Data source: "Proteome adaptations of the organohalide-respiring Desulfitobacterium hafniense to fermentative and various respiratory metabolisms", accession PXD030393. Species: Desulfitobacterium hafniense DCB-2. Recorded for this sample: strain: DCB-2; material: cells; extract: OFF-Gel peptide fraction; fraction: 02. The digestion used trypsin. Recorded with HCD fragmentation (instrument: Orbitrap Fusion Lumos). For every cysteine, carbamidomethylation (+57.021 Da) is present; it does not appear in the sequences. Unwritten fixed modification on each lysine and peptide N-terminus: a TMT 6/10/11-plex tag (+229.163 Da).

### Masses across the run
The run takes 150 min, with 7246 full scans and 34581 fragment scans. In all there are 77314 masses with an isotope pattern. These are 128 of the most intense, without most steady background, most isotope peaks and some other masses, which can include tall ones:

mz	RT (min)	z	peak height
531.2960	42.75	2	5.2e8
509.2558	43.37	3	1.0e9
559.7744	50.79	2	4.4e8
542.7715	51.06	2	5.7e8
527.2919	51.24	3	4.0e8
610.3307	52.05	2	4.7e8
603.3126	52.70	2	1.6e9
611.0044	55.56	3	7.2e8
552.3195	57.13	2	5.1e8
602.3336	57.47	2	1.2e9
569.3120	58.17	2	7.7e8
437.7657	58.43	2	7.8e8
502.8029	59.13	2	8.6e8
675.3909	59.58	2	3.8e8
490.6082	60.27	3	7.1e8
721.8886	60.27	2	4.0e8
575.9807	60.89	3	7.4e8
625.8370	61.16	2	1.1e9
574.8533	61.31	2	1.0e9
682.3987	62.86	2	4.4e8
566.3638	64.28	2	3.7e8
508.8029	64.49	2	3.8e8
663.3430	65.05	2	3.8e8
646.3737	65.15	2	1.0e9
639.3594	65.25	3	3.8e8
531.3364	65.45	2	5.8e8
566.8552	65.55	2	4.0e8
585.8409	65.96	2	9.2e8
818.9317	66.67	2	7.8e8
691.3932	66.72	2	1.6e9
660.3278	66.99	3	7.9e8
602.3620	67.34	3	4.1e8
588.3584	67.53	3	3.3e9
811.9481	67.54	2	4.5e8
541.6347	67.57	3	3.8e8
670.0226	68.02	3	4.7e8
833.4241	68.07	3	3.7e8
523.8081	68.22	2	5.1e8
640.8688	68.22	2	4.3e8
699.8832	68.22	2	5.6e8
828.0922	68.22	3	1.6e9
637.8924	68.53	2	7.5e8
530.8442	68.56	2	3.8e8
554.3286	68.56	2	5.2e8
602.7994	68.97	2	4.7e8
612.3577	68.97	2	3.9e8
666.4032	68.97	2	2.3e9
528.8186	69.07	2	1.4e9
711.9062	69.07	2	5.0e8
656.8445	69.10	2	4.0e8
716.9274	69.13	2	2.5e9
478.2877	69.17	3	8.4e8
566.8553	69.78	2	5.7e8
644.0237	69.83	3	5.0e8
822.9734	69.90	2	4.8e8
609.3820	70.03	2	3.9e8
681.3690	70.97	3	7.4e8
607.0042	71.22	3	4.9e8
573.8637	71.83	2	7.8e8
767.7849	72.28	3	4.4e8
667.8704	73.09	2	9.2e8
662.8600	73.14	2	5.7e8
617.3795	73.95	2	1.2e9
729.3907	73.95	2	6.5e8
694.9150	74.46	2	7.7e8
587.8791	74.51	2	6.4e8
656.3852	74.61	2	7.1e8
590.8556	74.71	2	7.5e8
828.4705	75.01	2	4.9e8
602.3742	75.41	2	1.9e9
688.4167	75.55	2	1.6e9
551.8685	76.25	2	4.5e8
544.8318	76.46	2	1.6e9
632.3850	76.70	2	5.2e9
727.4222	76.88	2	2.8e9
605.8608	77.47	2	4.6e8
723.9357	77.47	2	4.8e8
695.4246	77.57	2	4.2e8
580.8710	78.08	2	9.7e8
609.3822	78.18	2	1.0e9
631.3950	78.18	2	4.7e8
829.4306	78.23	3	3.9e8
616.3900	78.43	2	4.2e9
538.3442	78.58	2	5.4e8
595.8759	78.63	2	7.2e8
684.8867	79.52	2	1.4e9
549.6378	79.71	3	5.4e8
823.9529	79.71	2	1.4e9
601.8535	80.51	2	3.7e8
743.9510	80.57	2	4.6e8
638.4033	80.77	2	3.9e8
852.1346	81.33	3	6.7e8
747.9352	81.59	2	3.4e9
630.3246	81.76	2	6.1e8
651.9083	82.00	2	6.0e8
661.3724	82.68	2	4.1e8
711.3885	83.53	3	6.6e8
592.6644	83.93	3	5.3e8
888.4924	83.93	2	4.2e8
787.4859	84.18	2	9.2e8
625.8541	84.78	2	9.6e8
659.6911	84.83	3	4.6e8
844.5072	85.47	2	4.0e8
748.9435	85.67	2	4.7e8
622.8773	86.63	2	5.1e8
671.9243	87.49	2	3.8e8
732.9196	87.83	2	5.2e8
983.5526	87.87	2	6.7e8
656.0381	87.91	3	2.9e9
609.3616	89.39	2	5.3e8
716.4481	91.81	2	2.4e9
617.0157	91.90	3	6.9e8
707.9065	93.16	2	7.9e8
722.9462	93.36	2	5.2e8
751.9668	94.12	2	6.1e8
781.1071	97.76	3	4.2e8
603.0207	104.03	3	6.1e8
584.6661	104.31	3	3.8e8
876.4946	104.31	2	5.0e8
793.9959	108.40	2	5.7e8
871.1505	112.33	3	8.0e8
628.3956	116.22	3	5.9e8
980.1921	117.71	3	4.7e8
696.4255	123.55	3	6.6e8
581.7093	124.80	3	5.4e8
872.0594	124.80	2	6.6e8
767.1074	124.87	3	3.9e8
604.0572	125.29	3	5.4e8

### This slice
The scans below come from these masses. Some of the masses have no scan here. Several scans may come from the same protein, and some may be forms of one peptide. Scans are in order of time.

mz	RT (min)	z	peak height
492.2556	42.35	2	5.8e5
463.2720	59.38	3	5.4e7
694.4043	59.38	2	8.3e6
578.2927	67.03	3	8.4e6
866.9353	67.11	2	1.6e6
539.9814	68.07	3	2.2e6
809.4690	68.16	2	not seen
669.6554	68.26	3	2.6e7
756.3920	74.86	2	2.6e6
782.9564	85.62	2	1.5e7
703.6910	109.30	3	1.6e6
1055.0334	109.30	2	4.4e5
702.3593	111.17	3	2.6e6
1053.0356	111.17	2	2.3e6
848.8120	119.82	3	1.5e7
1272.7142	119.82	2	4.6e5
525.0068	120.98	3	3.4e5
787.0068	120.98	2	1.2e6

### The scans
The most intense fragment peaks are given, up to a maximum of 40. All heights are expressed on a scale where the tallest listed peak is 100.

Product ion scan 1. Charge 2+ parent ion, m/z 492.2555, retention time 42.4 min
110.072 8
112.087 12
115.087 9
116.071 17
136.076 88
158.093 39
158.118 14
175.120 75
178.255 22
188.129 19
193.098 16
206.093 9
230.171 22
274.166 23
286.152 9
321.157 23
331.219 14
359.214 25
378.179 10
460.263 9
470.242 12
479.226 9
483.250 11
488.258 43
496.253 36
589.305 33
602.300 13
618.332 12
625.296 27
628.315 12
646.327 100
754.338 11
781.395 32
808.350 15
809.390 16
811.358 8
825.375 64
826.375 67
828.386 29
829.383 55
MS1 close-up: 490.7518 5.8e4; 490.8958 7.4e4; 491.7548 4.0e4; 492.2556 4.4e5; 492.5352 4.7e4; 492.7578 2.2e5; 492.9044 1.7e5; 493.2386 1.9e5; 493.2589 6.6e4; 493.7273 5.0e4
Potential peptides: not identified

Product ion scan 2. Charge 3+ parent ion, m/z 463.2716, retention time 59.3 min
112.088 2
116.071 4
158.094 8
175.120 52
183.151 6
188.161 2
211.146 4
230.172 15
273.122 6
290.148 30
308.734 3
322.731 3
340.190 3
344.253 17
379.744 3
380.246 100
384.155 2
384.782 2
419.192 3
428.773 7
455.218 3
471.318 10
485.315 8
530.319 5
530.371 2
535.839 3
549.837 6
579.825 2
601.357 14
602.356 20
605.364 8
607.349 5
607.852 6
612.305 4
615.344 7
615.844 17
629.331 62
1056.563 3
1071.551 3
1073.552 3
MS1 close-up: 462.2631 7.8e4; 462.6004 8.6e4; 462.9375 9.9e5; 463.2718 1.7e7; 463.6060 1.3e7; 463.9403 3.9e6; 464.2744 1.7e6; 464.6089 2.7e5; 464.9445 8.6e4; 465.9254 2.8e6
Potential peptides:
  GKDPLEDR [99%]
Protein: Anthranilate synthase (Dhaf_4375, B8FVH8)
Ions assigned: 380.246 -> b3²⁺, 629.331 -> y5, 175.120 -> y1, 290.148 -> y2, 230.172 -> cleaved tag, 158.094 -> y1-NH3, 485.315 -> b5²⁺, 428.773 -> b4²⁺, 183.151 -> internal-PL-CO, 273.122 -> y2-NH3, 549.837 -> b6²⁺, 607.852 -> b7²⁺ iso1, 607.349 -> b7²⁺, 211.146 -> internal-PL, 612.305 -> y5-NH3, 340.190 -> internal-PLE, 455.218 -> internal-DPLE, 322.731 -> b2²⁺, 419.192 -> y3, 112.088 -> imm R-NH3

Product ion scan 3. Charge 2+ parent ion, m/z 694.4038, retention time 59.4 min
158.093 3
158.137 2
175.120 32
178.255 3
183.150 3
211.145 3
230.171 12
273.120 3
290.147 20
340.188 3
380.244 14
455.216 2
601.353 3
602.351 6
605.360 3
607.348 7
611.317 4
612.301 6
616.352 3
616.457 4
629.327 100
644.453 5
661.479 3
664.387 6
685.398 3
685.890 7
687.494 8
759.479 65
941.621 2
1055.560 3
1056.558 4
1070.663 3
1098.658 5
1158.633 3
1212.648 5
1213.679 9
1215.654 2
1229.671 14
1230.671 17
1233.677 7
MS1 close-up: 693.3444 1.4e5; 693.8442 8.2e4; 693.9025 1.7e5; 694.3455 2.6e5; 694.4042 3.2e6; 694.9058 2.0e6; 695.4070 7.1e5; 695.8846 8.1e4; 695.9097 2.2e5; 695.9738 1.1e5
Same neutral mass as scan 2, in a different charge state and at about the same time. The peaks in common include that scan's b7²⁺, y1, y2 and y5.
Potential peptides:
  GKDPLEDR [95%]
Protein: Anthranilate synthase (Dhaf_4375, B8FVH8)
Ions assigned: 629.327 -> y5, 759.479 -> b3, 175.120 -> y1, 290.147 -> y2, 230.171 -> cleaved tag, 1213.679 -> b7, 607.348 -> b7²⁺, 685.890 -> p-NH3²⁺, 612.301 -> y5-NH3, 1098.658 -> b6, 644.453 -> b2, 616.457 -> a2, 611.317 -> y5-H2O, 158.093 -> y1-NH3, 183.150 -> internal-PL-CO, 273.120 -> y2-NH3, 340.188 -> internal-PLE, 211.145 -> internal-PL, 685.398 -> p-H2O²⁺, 1070.663 -> a6, 455.216 -> internal-DPLE

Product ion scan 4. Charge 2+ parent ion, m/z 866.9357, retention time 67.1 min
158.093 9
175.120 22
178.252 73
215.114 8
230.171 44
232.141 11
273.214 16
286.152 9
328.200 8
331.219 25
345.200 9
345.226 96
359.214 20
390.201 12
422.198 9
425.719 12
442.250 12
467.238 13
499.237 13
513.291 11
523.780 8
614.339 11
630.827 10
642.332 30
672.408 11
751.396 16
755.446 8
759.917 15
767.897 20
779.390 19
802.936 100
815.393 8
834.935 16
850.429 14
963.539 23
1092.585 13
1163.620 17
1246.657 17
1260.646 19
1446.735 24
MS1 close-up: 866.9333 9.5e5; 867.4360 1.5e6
Potential peptides:
  EM[Oxidation]AEHAM[Oxidation]LVDLGR [90%]
Protein: Anthranilate synthase (Dhaf_4375, B8FVH8)
Ions assigned: 345.226 -> y3, 230.171 -> cleaved tag, 642.332 -> b4-CH4SO, 331.219 -> a1, 963.539 -> y9-CH4SO, 175.120 -> y1, 359.214 -> b1, 779.390 -> b5-CH4SO, 1163.620 -> y11-CH4SO, 834.935 -> p-CH4SO²⁺, 850.429 -> b6-CH4SO, 1092.585 -> y10-CH4SO, 442.250 -> b2-CH4SO, 232.141 -> y2, 672.408 -> y6, 513.291 -> b3-CH4SO, 158.093 -> y1-NH3, 755.446 -> y7-CH4SO, 215.114 -> y2-NH3, 328.200 -> y3-NH3

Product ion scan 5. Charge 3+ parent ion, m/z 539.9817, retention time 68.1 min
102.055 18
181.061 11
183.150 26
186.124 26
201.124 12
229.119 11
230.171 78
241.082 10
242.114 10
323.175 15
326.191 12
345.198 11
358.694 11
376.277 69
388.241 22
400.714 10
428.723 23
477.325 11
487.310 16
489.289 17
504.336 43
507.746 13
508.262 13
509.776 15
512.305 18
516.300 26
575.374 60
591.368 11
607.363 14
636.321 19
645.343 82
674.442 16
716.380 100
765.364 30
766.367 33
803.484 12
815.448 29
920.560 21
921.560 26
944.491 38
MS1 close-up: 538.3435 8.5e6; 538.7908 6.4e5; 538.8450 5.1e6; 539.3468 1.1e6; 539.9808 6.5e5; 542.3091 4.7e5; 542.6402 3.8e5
Potential peptides:
  SAQEAVEVAQK [99%]
Protein: Cobalamin B12-binding domain protein (Dhaf_2567, B8FV85)
Ions assigned: 716.380 -> b5, 645.343 -> b4, 230.171 -> cleaved tag, 376.277 -> y1, 575.374 -> y3, 504.336 -> y2, 944.491 -> b7, 815.448 -> b6, 516.300 -> b3, 388.241 -> b2, 102.055 -> imm E, 487.310 -> y2-NH3, 674.442 -> y4, 803.484 -> y5, 201.124 -> internal-VE-CO, 229.119 -> internal-VE

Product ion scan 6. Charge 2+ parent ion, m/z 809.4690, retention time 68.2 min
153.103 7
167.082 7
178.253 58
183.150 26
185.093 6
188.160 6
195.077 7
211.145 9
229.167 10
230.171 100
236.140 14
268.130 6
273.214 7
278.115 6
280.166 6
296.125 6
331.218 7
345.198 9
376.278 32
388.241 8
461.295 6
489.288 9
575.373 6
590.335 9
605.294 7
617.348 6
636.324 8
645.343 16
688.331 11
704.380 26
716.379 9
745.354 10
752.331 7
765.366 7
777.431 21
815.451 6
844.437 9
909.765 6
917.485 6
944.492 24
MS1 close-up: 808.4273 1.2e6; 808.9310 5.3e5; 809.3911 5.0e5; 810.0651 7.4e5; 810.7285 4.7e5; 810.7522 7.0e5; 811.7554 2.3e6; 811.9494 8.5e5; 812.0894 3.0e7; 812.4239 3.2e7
The same neutral mass as scan 5, at another charge and at about the same time. The peaks in common include scan 5's b2, b4, b5, b6, b7, y1 and y3.
Potential peptides:
  SAQEAVEVAQK [99%]
Protein: Cobalamin B12-binding domain protein (Dhaf_2567, B8FV85)
Ions assigned: 230.171 -> cleaved tag, 376.278 -> y1, 944.492 -> b7, 645.343 -> b4, 716.379 -> b5, 388.241 -> b2, 575.373 -> y3, 815.451 -> b6, 617.348 -> a4

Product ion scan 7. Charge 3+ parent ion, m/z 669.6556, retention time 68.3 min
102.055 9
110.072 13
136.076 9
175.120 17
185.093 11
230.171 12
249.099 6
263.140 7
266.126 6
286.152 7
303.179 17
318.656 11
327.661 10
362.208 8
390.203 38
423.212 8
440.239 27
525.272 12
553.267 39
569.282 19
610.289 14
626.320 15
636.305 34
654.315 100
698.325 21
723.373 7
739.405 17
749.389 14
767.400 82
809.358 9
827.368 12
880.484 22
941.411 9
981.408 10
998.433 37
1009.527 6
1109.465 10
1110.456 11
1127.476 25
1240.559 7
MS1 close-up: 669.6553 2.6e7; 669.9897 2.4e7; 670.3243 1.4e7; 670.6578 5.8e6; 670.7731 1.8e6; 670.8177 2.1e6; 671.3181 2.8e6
Potential peptides:
  CYTLLEGNEEEHQR [99%]
Protein: Anthranilate synthase (Dhaf_4375, B8FVH8)
Ions assigned: 654.315 -> b3, 767.400 -> b4, 553.267 -> b2, 390.203 -> b1, 998.433 -> y8, 636.305 -> b3-H2O, 440.239 -> y3, 1127.476 -> y9, 880.484 -> b5, 698.325 -> y5, 569.282 -> y4, 739.405 -> a4, 303.179 -> y2, 175.120 -> y1, 626.320 -> a3, 749.389 -> b4-H2O, 110.072 -> imm H, 525.272 -> a2, 827.368 -> y6, 230.171 -> cleaved tag, 1110.456 -> y9-NH3, 981.408 -> y8-NH3, 1109.465 -> y9-H2O, 136.076 -> imm Y, 941.411 -> y7, 809.358 -> y6-H2O, 102.055 -> imm E, 362.208 -> a1, 423.212 -> y3-NH3, 286.152 -> y2-NH3, 1240.559 -> y10, 1009.527 -> b6, 266.126 -> internal-HQ

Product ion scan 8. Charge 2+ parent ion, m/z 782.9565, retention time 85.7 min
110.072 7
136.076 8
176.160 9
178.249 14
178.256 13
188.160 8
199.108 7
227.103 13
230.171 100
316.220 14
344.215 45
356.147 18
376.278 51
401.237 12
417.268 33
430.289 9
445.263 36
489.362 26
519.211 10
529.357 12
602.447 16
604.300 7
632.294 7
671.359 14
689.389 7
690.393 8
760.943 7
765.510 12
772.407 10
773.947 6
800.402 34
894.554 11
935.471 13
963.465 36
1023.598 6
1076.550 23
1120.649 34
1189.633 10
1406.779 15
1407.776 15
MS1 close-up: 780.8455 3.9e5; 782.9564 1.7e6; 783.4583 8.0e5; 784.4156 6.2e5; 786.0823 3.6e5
Potential peptides:
  NTPEEYLIK [99%]
Protein: Homoserine O-acetyltransferase (metAA, B8FWT4)
Ions assigned: 230.171 -> cleaved tag, 376.278 -> y1, 344.215 -> b1, 963.465 -> b6, 445.263 -> b2, 1120.649 -> y7, 800.402 -> b5, 417.268 -> a2, 489.362 -> y2, 1076.550 -> b7, 356.147 -> internal-PEE, 602.447 -> y3, 316.220 -> a1, 671.359 -> b4, 935.471 -> a6, 227.103 -> internal-PE, 765.510 -> y4, 894.554 -> y5, 519.211 -> internal-PEEY, 1189.633 -> b8, 772.407 -> a5, 136.076 -> imm Y, 632.294 -> internal-PEEYL, 199.108 -> internal-TP, 773.947 -> p-H2O²⁺, 1023.598 -> y6

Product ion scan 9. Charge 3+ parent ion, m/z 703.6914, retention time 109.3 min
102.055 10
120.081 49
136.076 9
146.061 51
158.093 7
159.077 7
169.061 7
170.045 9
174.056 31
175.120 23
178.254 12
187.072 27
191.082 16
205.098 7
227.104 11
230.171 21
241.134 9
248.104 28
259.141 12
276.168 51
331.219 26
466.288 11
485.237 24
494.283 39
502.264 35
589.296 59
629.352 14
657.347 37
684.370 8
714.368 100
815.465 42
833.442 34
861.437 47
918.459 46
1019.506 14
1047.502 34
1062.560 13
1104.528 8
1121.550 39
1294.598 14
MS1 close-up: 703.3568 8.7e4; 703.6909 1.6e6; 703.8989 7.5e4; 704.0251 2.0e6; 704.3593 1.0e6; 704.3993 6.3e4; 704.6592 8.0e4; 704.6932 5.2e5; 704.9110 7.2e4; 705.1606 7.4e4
Potential peptides:
  TYYGFGEGW[Trp->Kynurenin]ILSPETR [90%]
Protein: Anthranilate synthase (Dhaf_4375, B8FVH8)
Ions assigned: 714.368 -> b4, 589.296 -> y5, 276.168 -> y2, 120.081 -> imm F, 861.437 -> b5, 918.459 -> b6, 815.465 -> y7, 494.283 -> b2, 657.347 -> b3, 502.264 -> y4, 1047.502 -> b7, 833.442 -> a5, 248.104 -> internal-GW[Trp->Kynurenin], 187.072 -> internal-GE, 331.219 -> b1, 485.237 -> y4-NH3, 175.120 -> y1, 230.171 -> cleaved tag, 1019.506 -> a7, 629.352 -> a3, 1294.598 -> b9, 1062.560 -> y9, 259.141 -> y2-NH3, 466.288 -> a2, 227.104 -> internal-PE, 102.055 -> imm E, 136.076 -> imm Y, 1104.528 -> b8, 684.370 -> y6-H2O, 205.098 -> internal-GF, 158.093 -> y1-NH3, 159.077 -> internal-GE-CO, 169.061 -> internal-GE-H2O

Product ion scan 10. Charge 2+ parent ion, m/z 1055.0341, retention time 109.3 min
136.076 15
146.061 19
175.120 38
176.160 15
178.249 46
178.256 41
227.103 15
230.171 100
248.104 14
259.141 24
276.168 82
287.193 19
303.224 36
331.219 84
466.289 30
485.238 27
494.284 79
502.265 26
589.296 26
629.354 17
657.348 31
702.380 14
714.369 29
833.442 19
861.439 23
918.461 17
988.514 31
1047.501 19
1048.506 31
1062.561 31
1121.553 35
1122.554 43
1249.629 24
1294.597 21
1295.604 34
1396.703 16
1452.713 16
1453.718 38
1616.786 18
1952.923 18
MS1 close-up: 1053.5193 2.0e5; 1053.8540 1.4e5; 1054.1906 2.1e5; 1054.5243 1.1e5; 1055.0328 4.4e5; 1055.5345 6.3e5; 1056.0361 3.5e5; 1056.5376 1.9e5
The same neutral mass as scan 9, in a different charge state and at about the same time. Shared peaks include that scan's b6, b7, b9, y1, y2, y4, y5 and y9.
Potential peptides:
  TYYGFGEGW[Trp->Kynurenin]ILSPETR [90%]
Protein: Anthranilate synthase (Dhaf_4375, B8FVH8)
Ions assigned: 230.171 -> cleaved tag, 331.219 -> b1, 276.168 -> y2, 494.284 -> b2, 175.120 -> y1, 303.224 -> a1, 1062.561 -> y9, 657.348 -> b3, 988.514 -> y8-NH3, 466.289 -> a2, 714.369 -> b4, 485.238 -> y4-NH3, 589.296 -> y5, 502.265 -> y4, 259.141 -> y2-NH3, 861.439 -> b5, 1294.597 -> b9, 833.442 -> a5, 1047.501 -> b7, 629.354 -> a3, 918.461 -> b6, 1452.713 -> y13, 227.103 -> internal-PE, 136.076 -> imm Y, 702.380 -> y6, 248.104 -> internal-GW[Trp->Kynurenin]

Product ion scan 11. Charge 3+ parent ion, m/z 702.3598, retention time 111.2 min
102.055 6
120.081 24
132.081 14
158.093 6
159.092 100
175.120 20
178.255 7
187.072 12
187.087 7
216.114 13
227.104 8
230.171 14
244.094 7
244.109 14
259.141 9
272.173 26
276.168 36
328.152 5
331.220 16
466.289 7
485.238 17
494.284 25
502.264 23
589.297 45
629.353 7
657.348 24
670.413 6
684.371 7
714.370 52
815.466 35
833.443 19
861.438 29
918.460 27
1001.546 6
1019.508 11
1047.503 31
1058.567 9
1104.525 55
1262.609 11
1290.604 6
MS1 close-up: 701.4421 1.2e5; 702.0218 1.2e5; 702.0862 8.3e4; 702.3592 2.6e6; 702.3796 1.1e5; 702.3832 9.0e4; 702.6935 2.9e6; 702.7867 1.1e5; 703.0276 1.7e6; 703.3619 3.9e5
Compared with scan 9, the neutral mass is about 3.99 Da lighter. Shared peaks include scan 9's b6, b7, b8, y1, y2, y4, y5 and y7. Moved by the same mass: that scan's b9 to 1290.604, y9 to 1058.567.
Potential peptides:
  TYYGFGEGWILSPETR [99%]
Protein: Anthranilate synthase (Dhaf_4375, B8FVH8)
Ions assigned: 159.092 -> imm W, 1104.525 -> b8, 714.370 -> b4, 589.297 -> y5, 276.168 -> y2, 815.466 -> y7, 1047.503 -> b7, 861.438 -> b5, 918.460 -> b6, 494.284 -> b2, 657.348 -> b3, 120.081 -> imm F, 502.264 -> y4, 175.120 -> y1, 833.443 -> a5, 485.238 -> y4-NH3, 331.220 -> b1, 230.171 -> cleaved tag, 244.109 -> internal-GW, 216.114 -> internal-GW-CO, 187.072 -> internal-GE, 1019.508 -> a7, 1262.609 -> a9, 259.141 -> y2-NH3, 1058.567 -> y9, 227.104 -> internal-PE, 629.353 -> a3, 466.289 -> a2, 684.371 -> y6-H2O, 244.094 -> internal-GEG, 1290.604 -> b9, 158.093 -> y1-NH3, 102.055 -> imm E, 1001.546 -> y8, 328.152 -> internal-PET

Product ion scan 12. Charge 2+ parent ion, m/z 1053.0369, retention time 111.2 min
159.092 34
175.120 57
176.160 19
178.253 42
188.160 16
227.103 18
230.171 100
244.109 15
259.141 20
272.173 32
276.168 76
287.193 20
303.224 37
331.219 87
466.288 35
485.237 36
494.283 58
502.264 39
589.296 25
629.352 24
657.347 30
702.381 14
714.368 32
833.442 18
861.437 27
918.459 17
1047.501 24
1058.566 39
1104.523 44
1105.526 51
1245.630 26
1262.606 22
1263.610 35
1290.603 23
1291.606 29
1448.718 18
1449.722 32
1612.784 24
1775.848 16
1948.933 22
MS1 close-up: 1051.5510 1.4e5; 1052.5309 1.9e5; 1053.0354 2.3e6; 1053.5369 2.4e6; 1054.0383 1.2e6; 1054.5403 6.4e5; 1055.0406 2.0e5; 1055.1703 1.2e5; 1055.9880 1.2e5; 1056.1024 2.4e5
Same neutral mass as scan 11, at another charge and at about the same time. Recurring here: scan 11's b7, b8, b9, y1, y2, y4, y5 and y9.
Potential peptides:
  TYYGFGEGWILSPETR [99%]
Protein: Anthranilate synthase (Dhaf_4375, B8FVH8)
Ions assigned: 230.171 -> cleaved tag, 331.219 -> b1, 276.168 -> y2, 494.283 -> b2, 175.120 -> y1, 1105.526 -> b8 iso1, 1104.523 -> b8, 502.264 -> y4, 1058.566 -> y9, 303.224 -> a1, 485.237 -> y4-NH3, 466.288 -> a2, 159.092 -> imm W, 714.368 -> b4, 657.347 -> b3, 1291.606 -> b9 iso1, 861.437 -> b5, 589.296 -> y5, 1047.501 -> b7, 629.352 -> a3, 1290.603 -> b9, 1262.606 -> a9, 259.141 -> y2-NH3, 227.103 -> internal-PE, 833.442 -> a5, 1448.718 -> y13, 918.459 -> b6, 244.109 -> internal-GW, 702.381 -> y6

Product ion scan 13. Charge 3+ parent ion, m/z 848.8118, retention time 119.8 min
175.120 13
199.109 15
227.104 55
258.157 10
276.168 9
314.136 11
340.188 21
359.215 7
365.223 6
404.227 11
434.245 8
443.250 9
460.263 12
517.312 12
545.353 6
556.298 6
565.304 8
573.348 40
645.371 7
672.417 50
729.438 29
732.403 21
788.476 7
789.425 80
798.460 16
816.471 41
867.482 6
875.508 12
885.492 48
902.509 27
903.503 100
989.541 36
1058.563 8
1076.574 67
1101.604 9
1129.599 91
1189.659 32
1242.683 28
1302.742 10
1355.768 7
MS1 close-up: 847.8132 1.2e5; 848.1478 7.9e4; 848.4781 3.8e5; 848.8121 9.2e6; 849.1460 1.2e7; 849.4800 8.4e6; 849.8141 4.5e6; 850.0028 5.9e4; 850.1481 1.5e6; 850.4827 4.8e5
Potential peptides:
  ETLVGSSPELLLSSIGSQIQTR [99%]
Protein: Anthranilate synthase (Dhaf_4375, B8FVH8)
Ions assigned: 903.503 -> b7, 1129.599 -> b9, 789.425 -> y7, 1076.574 -> y10, 227.104 -> internal-PE, 672.417 -> b4, 885.492 -> b7-H2O, 816.471 -> b6, 573.348 -> b3, 989.541 -> y9, 1189.659 -> y11, 729.438 -> b5, 1242.683 -> b10, 902.509 -> y8, 340.188 -> internal-PEL, 732.403 -> y6, 798.460 -> b6-H2O, 199.109 -> internal-PE-CO, 175.120 -> y1, 460.263 -> b2, 517.312 -> y4, 875.508 -> a7, 314.136 -> internal-SPE, 404.227 -> y3, 258.157 -> y2-H2O, 1302.742 -> y12, 1101.604 -> a9, 276.168 -> y2, 1058.563 -> y10-H2O, 1355.768 -> b11, 359.215 -> b1, 645.371 -> y5, 788.476 -> a6, 545.353 -> a3

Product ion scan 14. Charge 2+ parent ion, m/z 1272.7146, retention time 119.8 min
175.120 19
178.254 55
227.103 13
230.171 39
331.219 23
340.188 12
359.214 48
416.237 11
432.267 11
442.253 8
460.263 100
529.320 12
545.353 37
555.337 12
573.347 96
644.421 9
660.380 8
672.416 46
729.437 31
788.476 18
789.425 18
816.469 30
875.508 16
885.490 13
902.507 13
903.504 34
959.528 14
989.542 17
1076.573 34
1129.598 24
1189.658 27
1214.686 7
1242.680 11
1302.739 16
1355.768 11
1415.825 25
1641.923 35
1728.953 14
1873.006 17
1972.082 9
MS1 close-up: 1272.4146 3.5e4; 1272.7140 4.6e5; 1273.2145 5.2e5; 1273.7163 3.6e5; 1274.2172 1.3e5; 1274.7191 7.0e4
Same neutral mass as scan 13, in a different charge state and at about the same time. The peaks in common include that scan's b11, y1, y7, y8, y9, y10, y11 and y12.
Potential peptides:
  ETLVGSSPELLLSSIGSQIQTR [99%]
Protein: Anthranilate synthase (Dhaf_4375, B8FVH8)
Ions assigned: 460.263 -> b2, 573.347 -> b3, 359.214 -> b1, 672.416 -> b4, 230.171 -> cleaved tag, 545.353 -> a3, 1641.923 -> y15, 1076.573 -> y10, 903.504 -> b7, 729.437 -> b5, 816.469 -> b6, 1189.658 -> y11, 1415.825 -> y13, 1129.598 -> b9, 331.219 -> a1, 175.120 -> y1, 788.476 -> a6, 789.425 -> y7, 1873.006 -> y18, 989.542 -> y9, 1302.739 -> y12, 875.508 -> a7, 1728.953 -> y16, 902.507 -> y8, 885.490 -> b7-H2O, 227.103 -> internal-PE, 340.188 -> internal-PEL, 555.337 -> b3-H2O, 432.267 -> a2, 1355.768 -> b11, 1242.680 -> b10, 644.421 -> a4, 1972.082 -> y19, 442.253 -> b2-H2O, 1214.686 -> a10

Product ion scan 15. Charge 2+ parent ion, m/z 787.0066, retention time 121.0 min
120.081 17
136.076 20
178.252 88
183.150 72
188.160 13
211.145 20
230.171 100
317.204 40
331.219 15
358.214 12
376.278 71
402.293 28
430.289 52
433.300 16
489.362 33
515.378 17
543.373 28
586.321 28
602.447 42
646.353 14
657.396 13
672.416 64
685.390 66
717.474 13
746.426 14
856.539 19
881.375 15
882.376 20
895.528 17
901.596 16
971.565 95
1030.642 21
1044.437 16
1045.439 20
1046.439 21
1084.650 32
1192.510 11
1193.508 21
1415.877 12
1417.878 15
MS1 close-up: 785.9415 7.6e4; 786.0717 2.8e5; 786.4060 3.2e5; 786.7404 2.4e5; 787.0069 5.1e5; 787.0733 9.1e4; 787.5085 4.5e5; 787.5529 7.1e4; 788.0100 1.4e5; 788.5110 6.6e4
Potential peptides:
  SLIELADIIK [99%]
Protein: Diguanylate phosphodiesterase (Dhaf_3594, B8FQS4)
Ions assigned: 230.171 -> cleaved tag, 971.565 -> b7, 376.278 -> y1, 672.416 -> b4, 430.289 -> b2, 602.447 -> y3, 317.204 -> b1, 489.362 -> y2, 1084.650 -> b8, 402.293 -> a2, 543.373 -> b3, 1030.642 -> y7, 856.539 -> b6, 515.378 -> a3, 901.596 -> y6, 717.474 -> y4

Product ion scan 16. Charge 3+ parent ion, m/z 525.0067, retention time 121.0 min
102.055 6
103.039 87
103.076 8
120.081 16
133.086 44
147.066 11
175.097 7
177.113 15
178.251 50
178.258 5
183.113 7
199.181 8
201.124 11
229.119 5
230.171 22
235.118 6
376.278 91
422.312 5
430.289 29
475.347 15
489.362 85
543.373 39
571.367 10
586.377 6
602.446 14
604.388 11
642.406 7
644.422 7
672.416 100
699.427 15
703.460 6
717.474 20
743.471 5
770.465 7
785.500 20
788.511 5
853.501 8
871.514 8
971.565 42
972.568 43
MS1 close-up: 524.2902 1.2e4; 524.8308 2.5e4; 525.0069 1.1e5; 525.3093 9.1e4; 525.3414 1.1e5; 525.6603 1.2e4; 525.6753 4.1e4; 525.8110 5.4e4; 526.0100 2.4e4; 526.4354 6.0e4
Same neutral mass as scan 15, in a different charge state and at about the same time. The peaks in common include scan 15's b2, b3, b4, b7, y1, y2, y3 and y4.
Potential peptides:
  SLIELADIIK [99%]
Protein: Diguanylate phosphodiesterase (Dhaf_3594, B8FQS4)
Ions assigned: 672.416 -> b4, 376.278 -> y1, 489.362 -> y2, 972.568 -> b7 iso1, 971.565 -> b7, 543.373 -> b3, 430.289 -> b2, 230.171 -> cleaved tag, 717.474 -> y4, 785.500 -> b5, 602.446 -> y3, 201.124 -> internal-DI-CO, 644.422 -> a4, 102.055 -> imm E, 229.119 -> internal-DI, 788.511 -> y5

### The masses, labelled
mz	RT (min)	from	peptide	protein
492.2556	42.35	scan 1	unknown	-
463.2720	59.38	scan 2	GKDPLEDR	Anthranilate synthase (B8FVH8)
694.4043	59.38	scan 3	GKDPLEDR	Anthranilate synthase (B8FVH8)
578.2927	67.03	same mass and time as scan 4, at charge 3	EM[Oxidation]AEHAM[Oxidation]LVDLGR	Anthranilate synthase (B8FVH8)
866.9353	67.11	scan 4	EM[Oxidation]AEHAM[Oxidation]LVDLGR	Anthranilate synthase (B8FVH8)
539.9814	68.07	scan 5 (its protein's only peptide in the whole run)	SAQEAVEVAQK	Cobalamin B12-binding domain protein (B8FV85) (rests on one peptide)
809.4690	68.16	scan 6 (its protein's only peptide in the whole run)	SAQEAVEVAQK	Cobalamin B12-binding domain protein (B8FV85) (rests on one peptide)
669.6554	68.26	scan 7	CYTLLEGNEEEHQR	Anthranilate synthase (B8FVH8)
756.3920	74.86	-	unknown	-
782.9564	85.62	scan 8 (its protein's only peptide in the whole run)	NTPEEYLIK	metAA (rests on one peptide)
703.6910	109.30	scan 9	TYYGFGEGW[Trp->Kynurenin]ILSPETR	Anthranilate synthase (B8FVH8)
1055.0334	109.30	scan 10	TYYGFGEGW[Trp->Kynurenin]ILSPETR	Anthranilate synthase (B8FVH8)
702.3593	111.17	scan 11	TYYGFGEGWILSPETR	Anthranilate synthase (B8FVH8)
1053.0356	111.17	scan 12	TYYGFGEGWILSPETR	Anthranilate synthase (B8FVH8)
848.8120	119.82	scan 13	ETLVGSSPELLLSSIGSQIQTR	Anthranilate synthase (B8FVH8)
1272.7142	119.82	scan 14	ETLVGSSPELLLSSIGSQIQTR	Anthranilate synthase (B8FVH8)
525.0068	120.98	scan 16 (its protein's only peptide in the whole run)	SLIELADIIK	Diguanylate phosphodiesterase (B8FQS4) (rests on one peptide)
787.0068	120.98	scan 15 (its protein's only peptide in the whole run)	SLIELADIIK	Diguanylate phosphodiesterase (B8FQS4) (rests on one peptide)

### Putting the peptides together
- Scans 2, 3, 4, 7, 9, 10, 11, 12, 13 and 14: 5 peptides of Anthranilate synthase (Dhaf_4375, B8FVH8). These scans cover residues 35-64, 273-294, 303-310 and 322-334 of its 477 residues.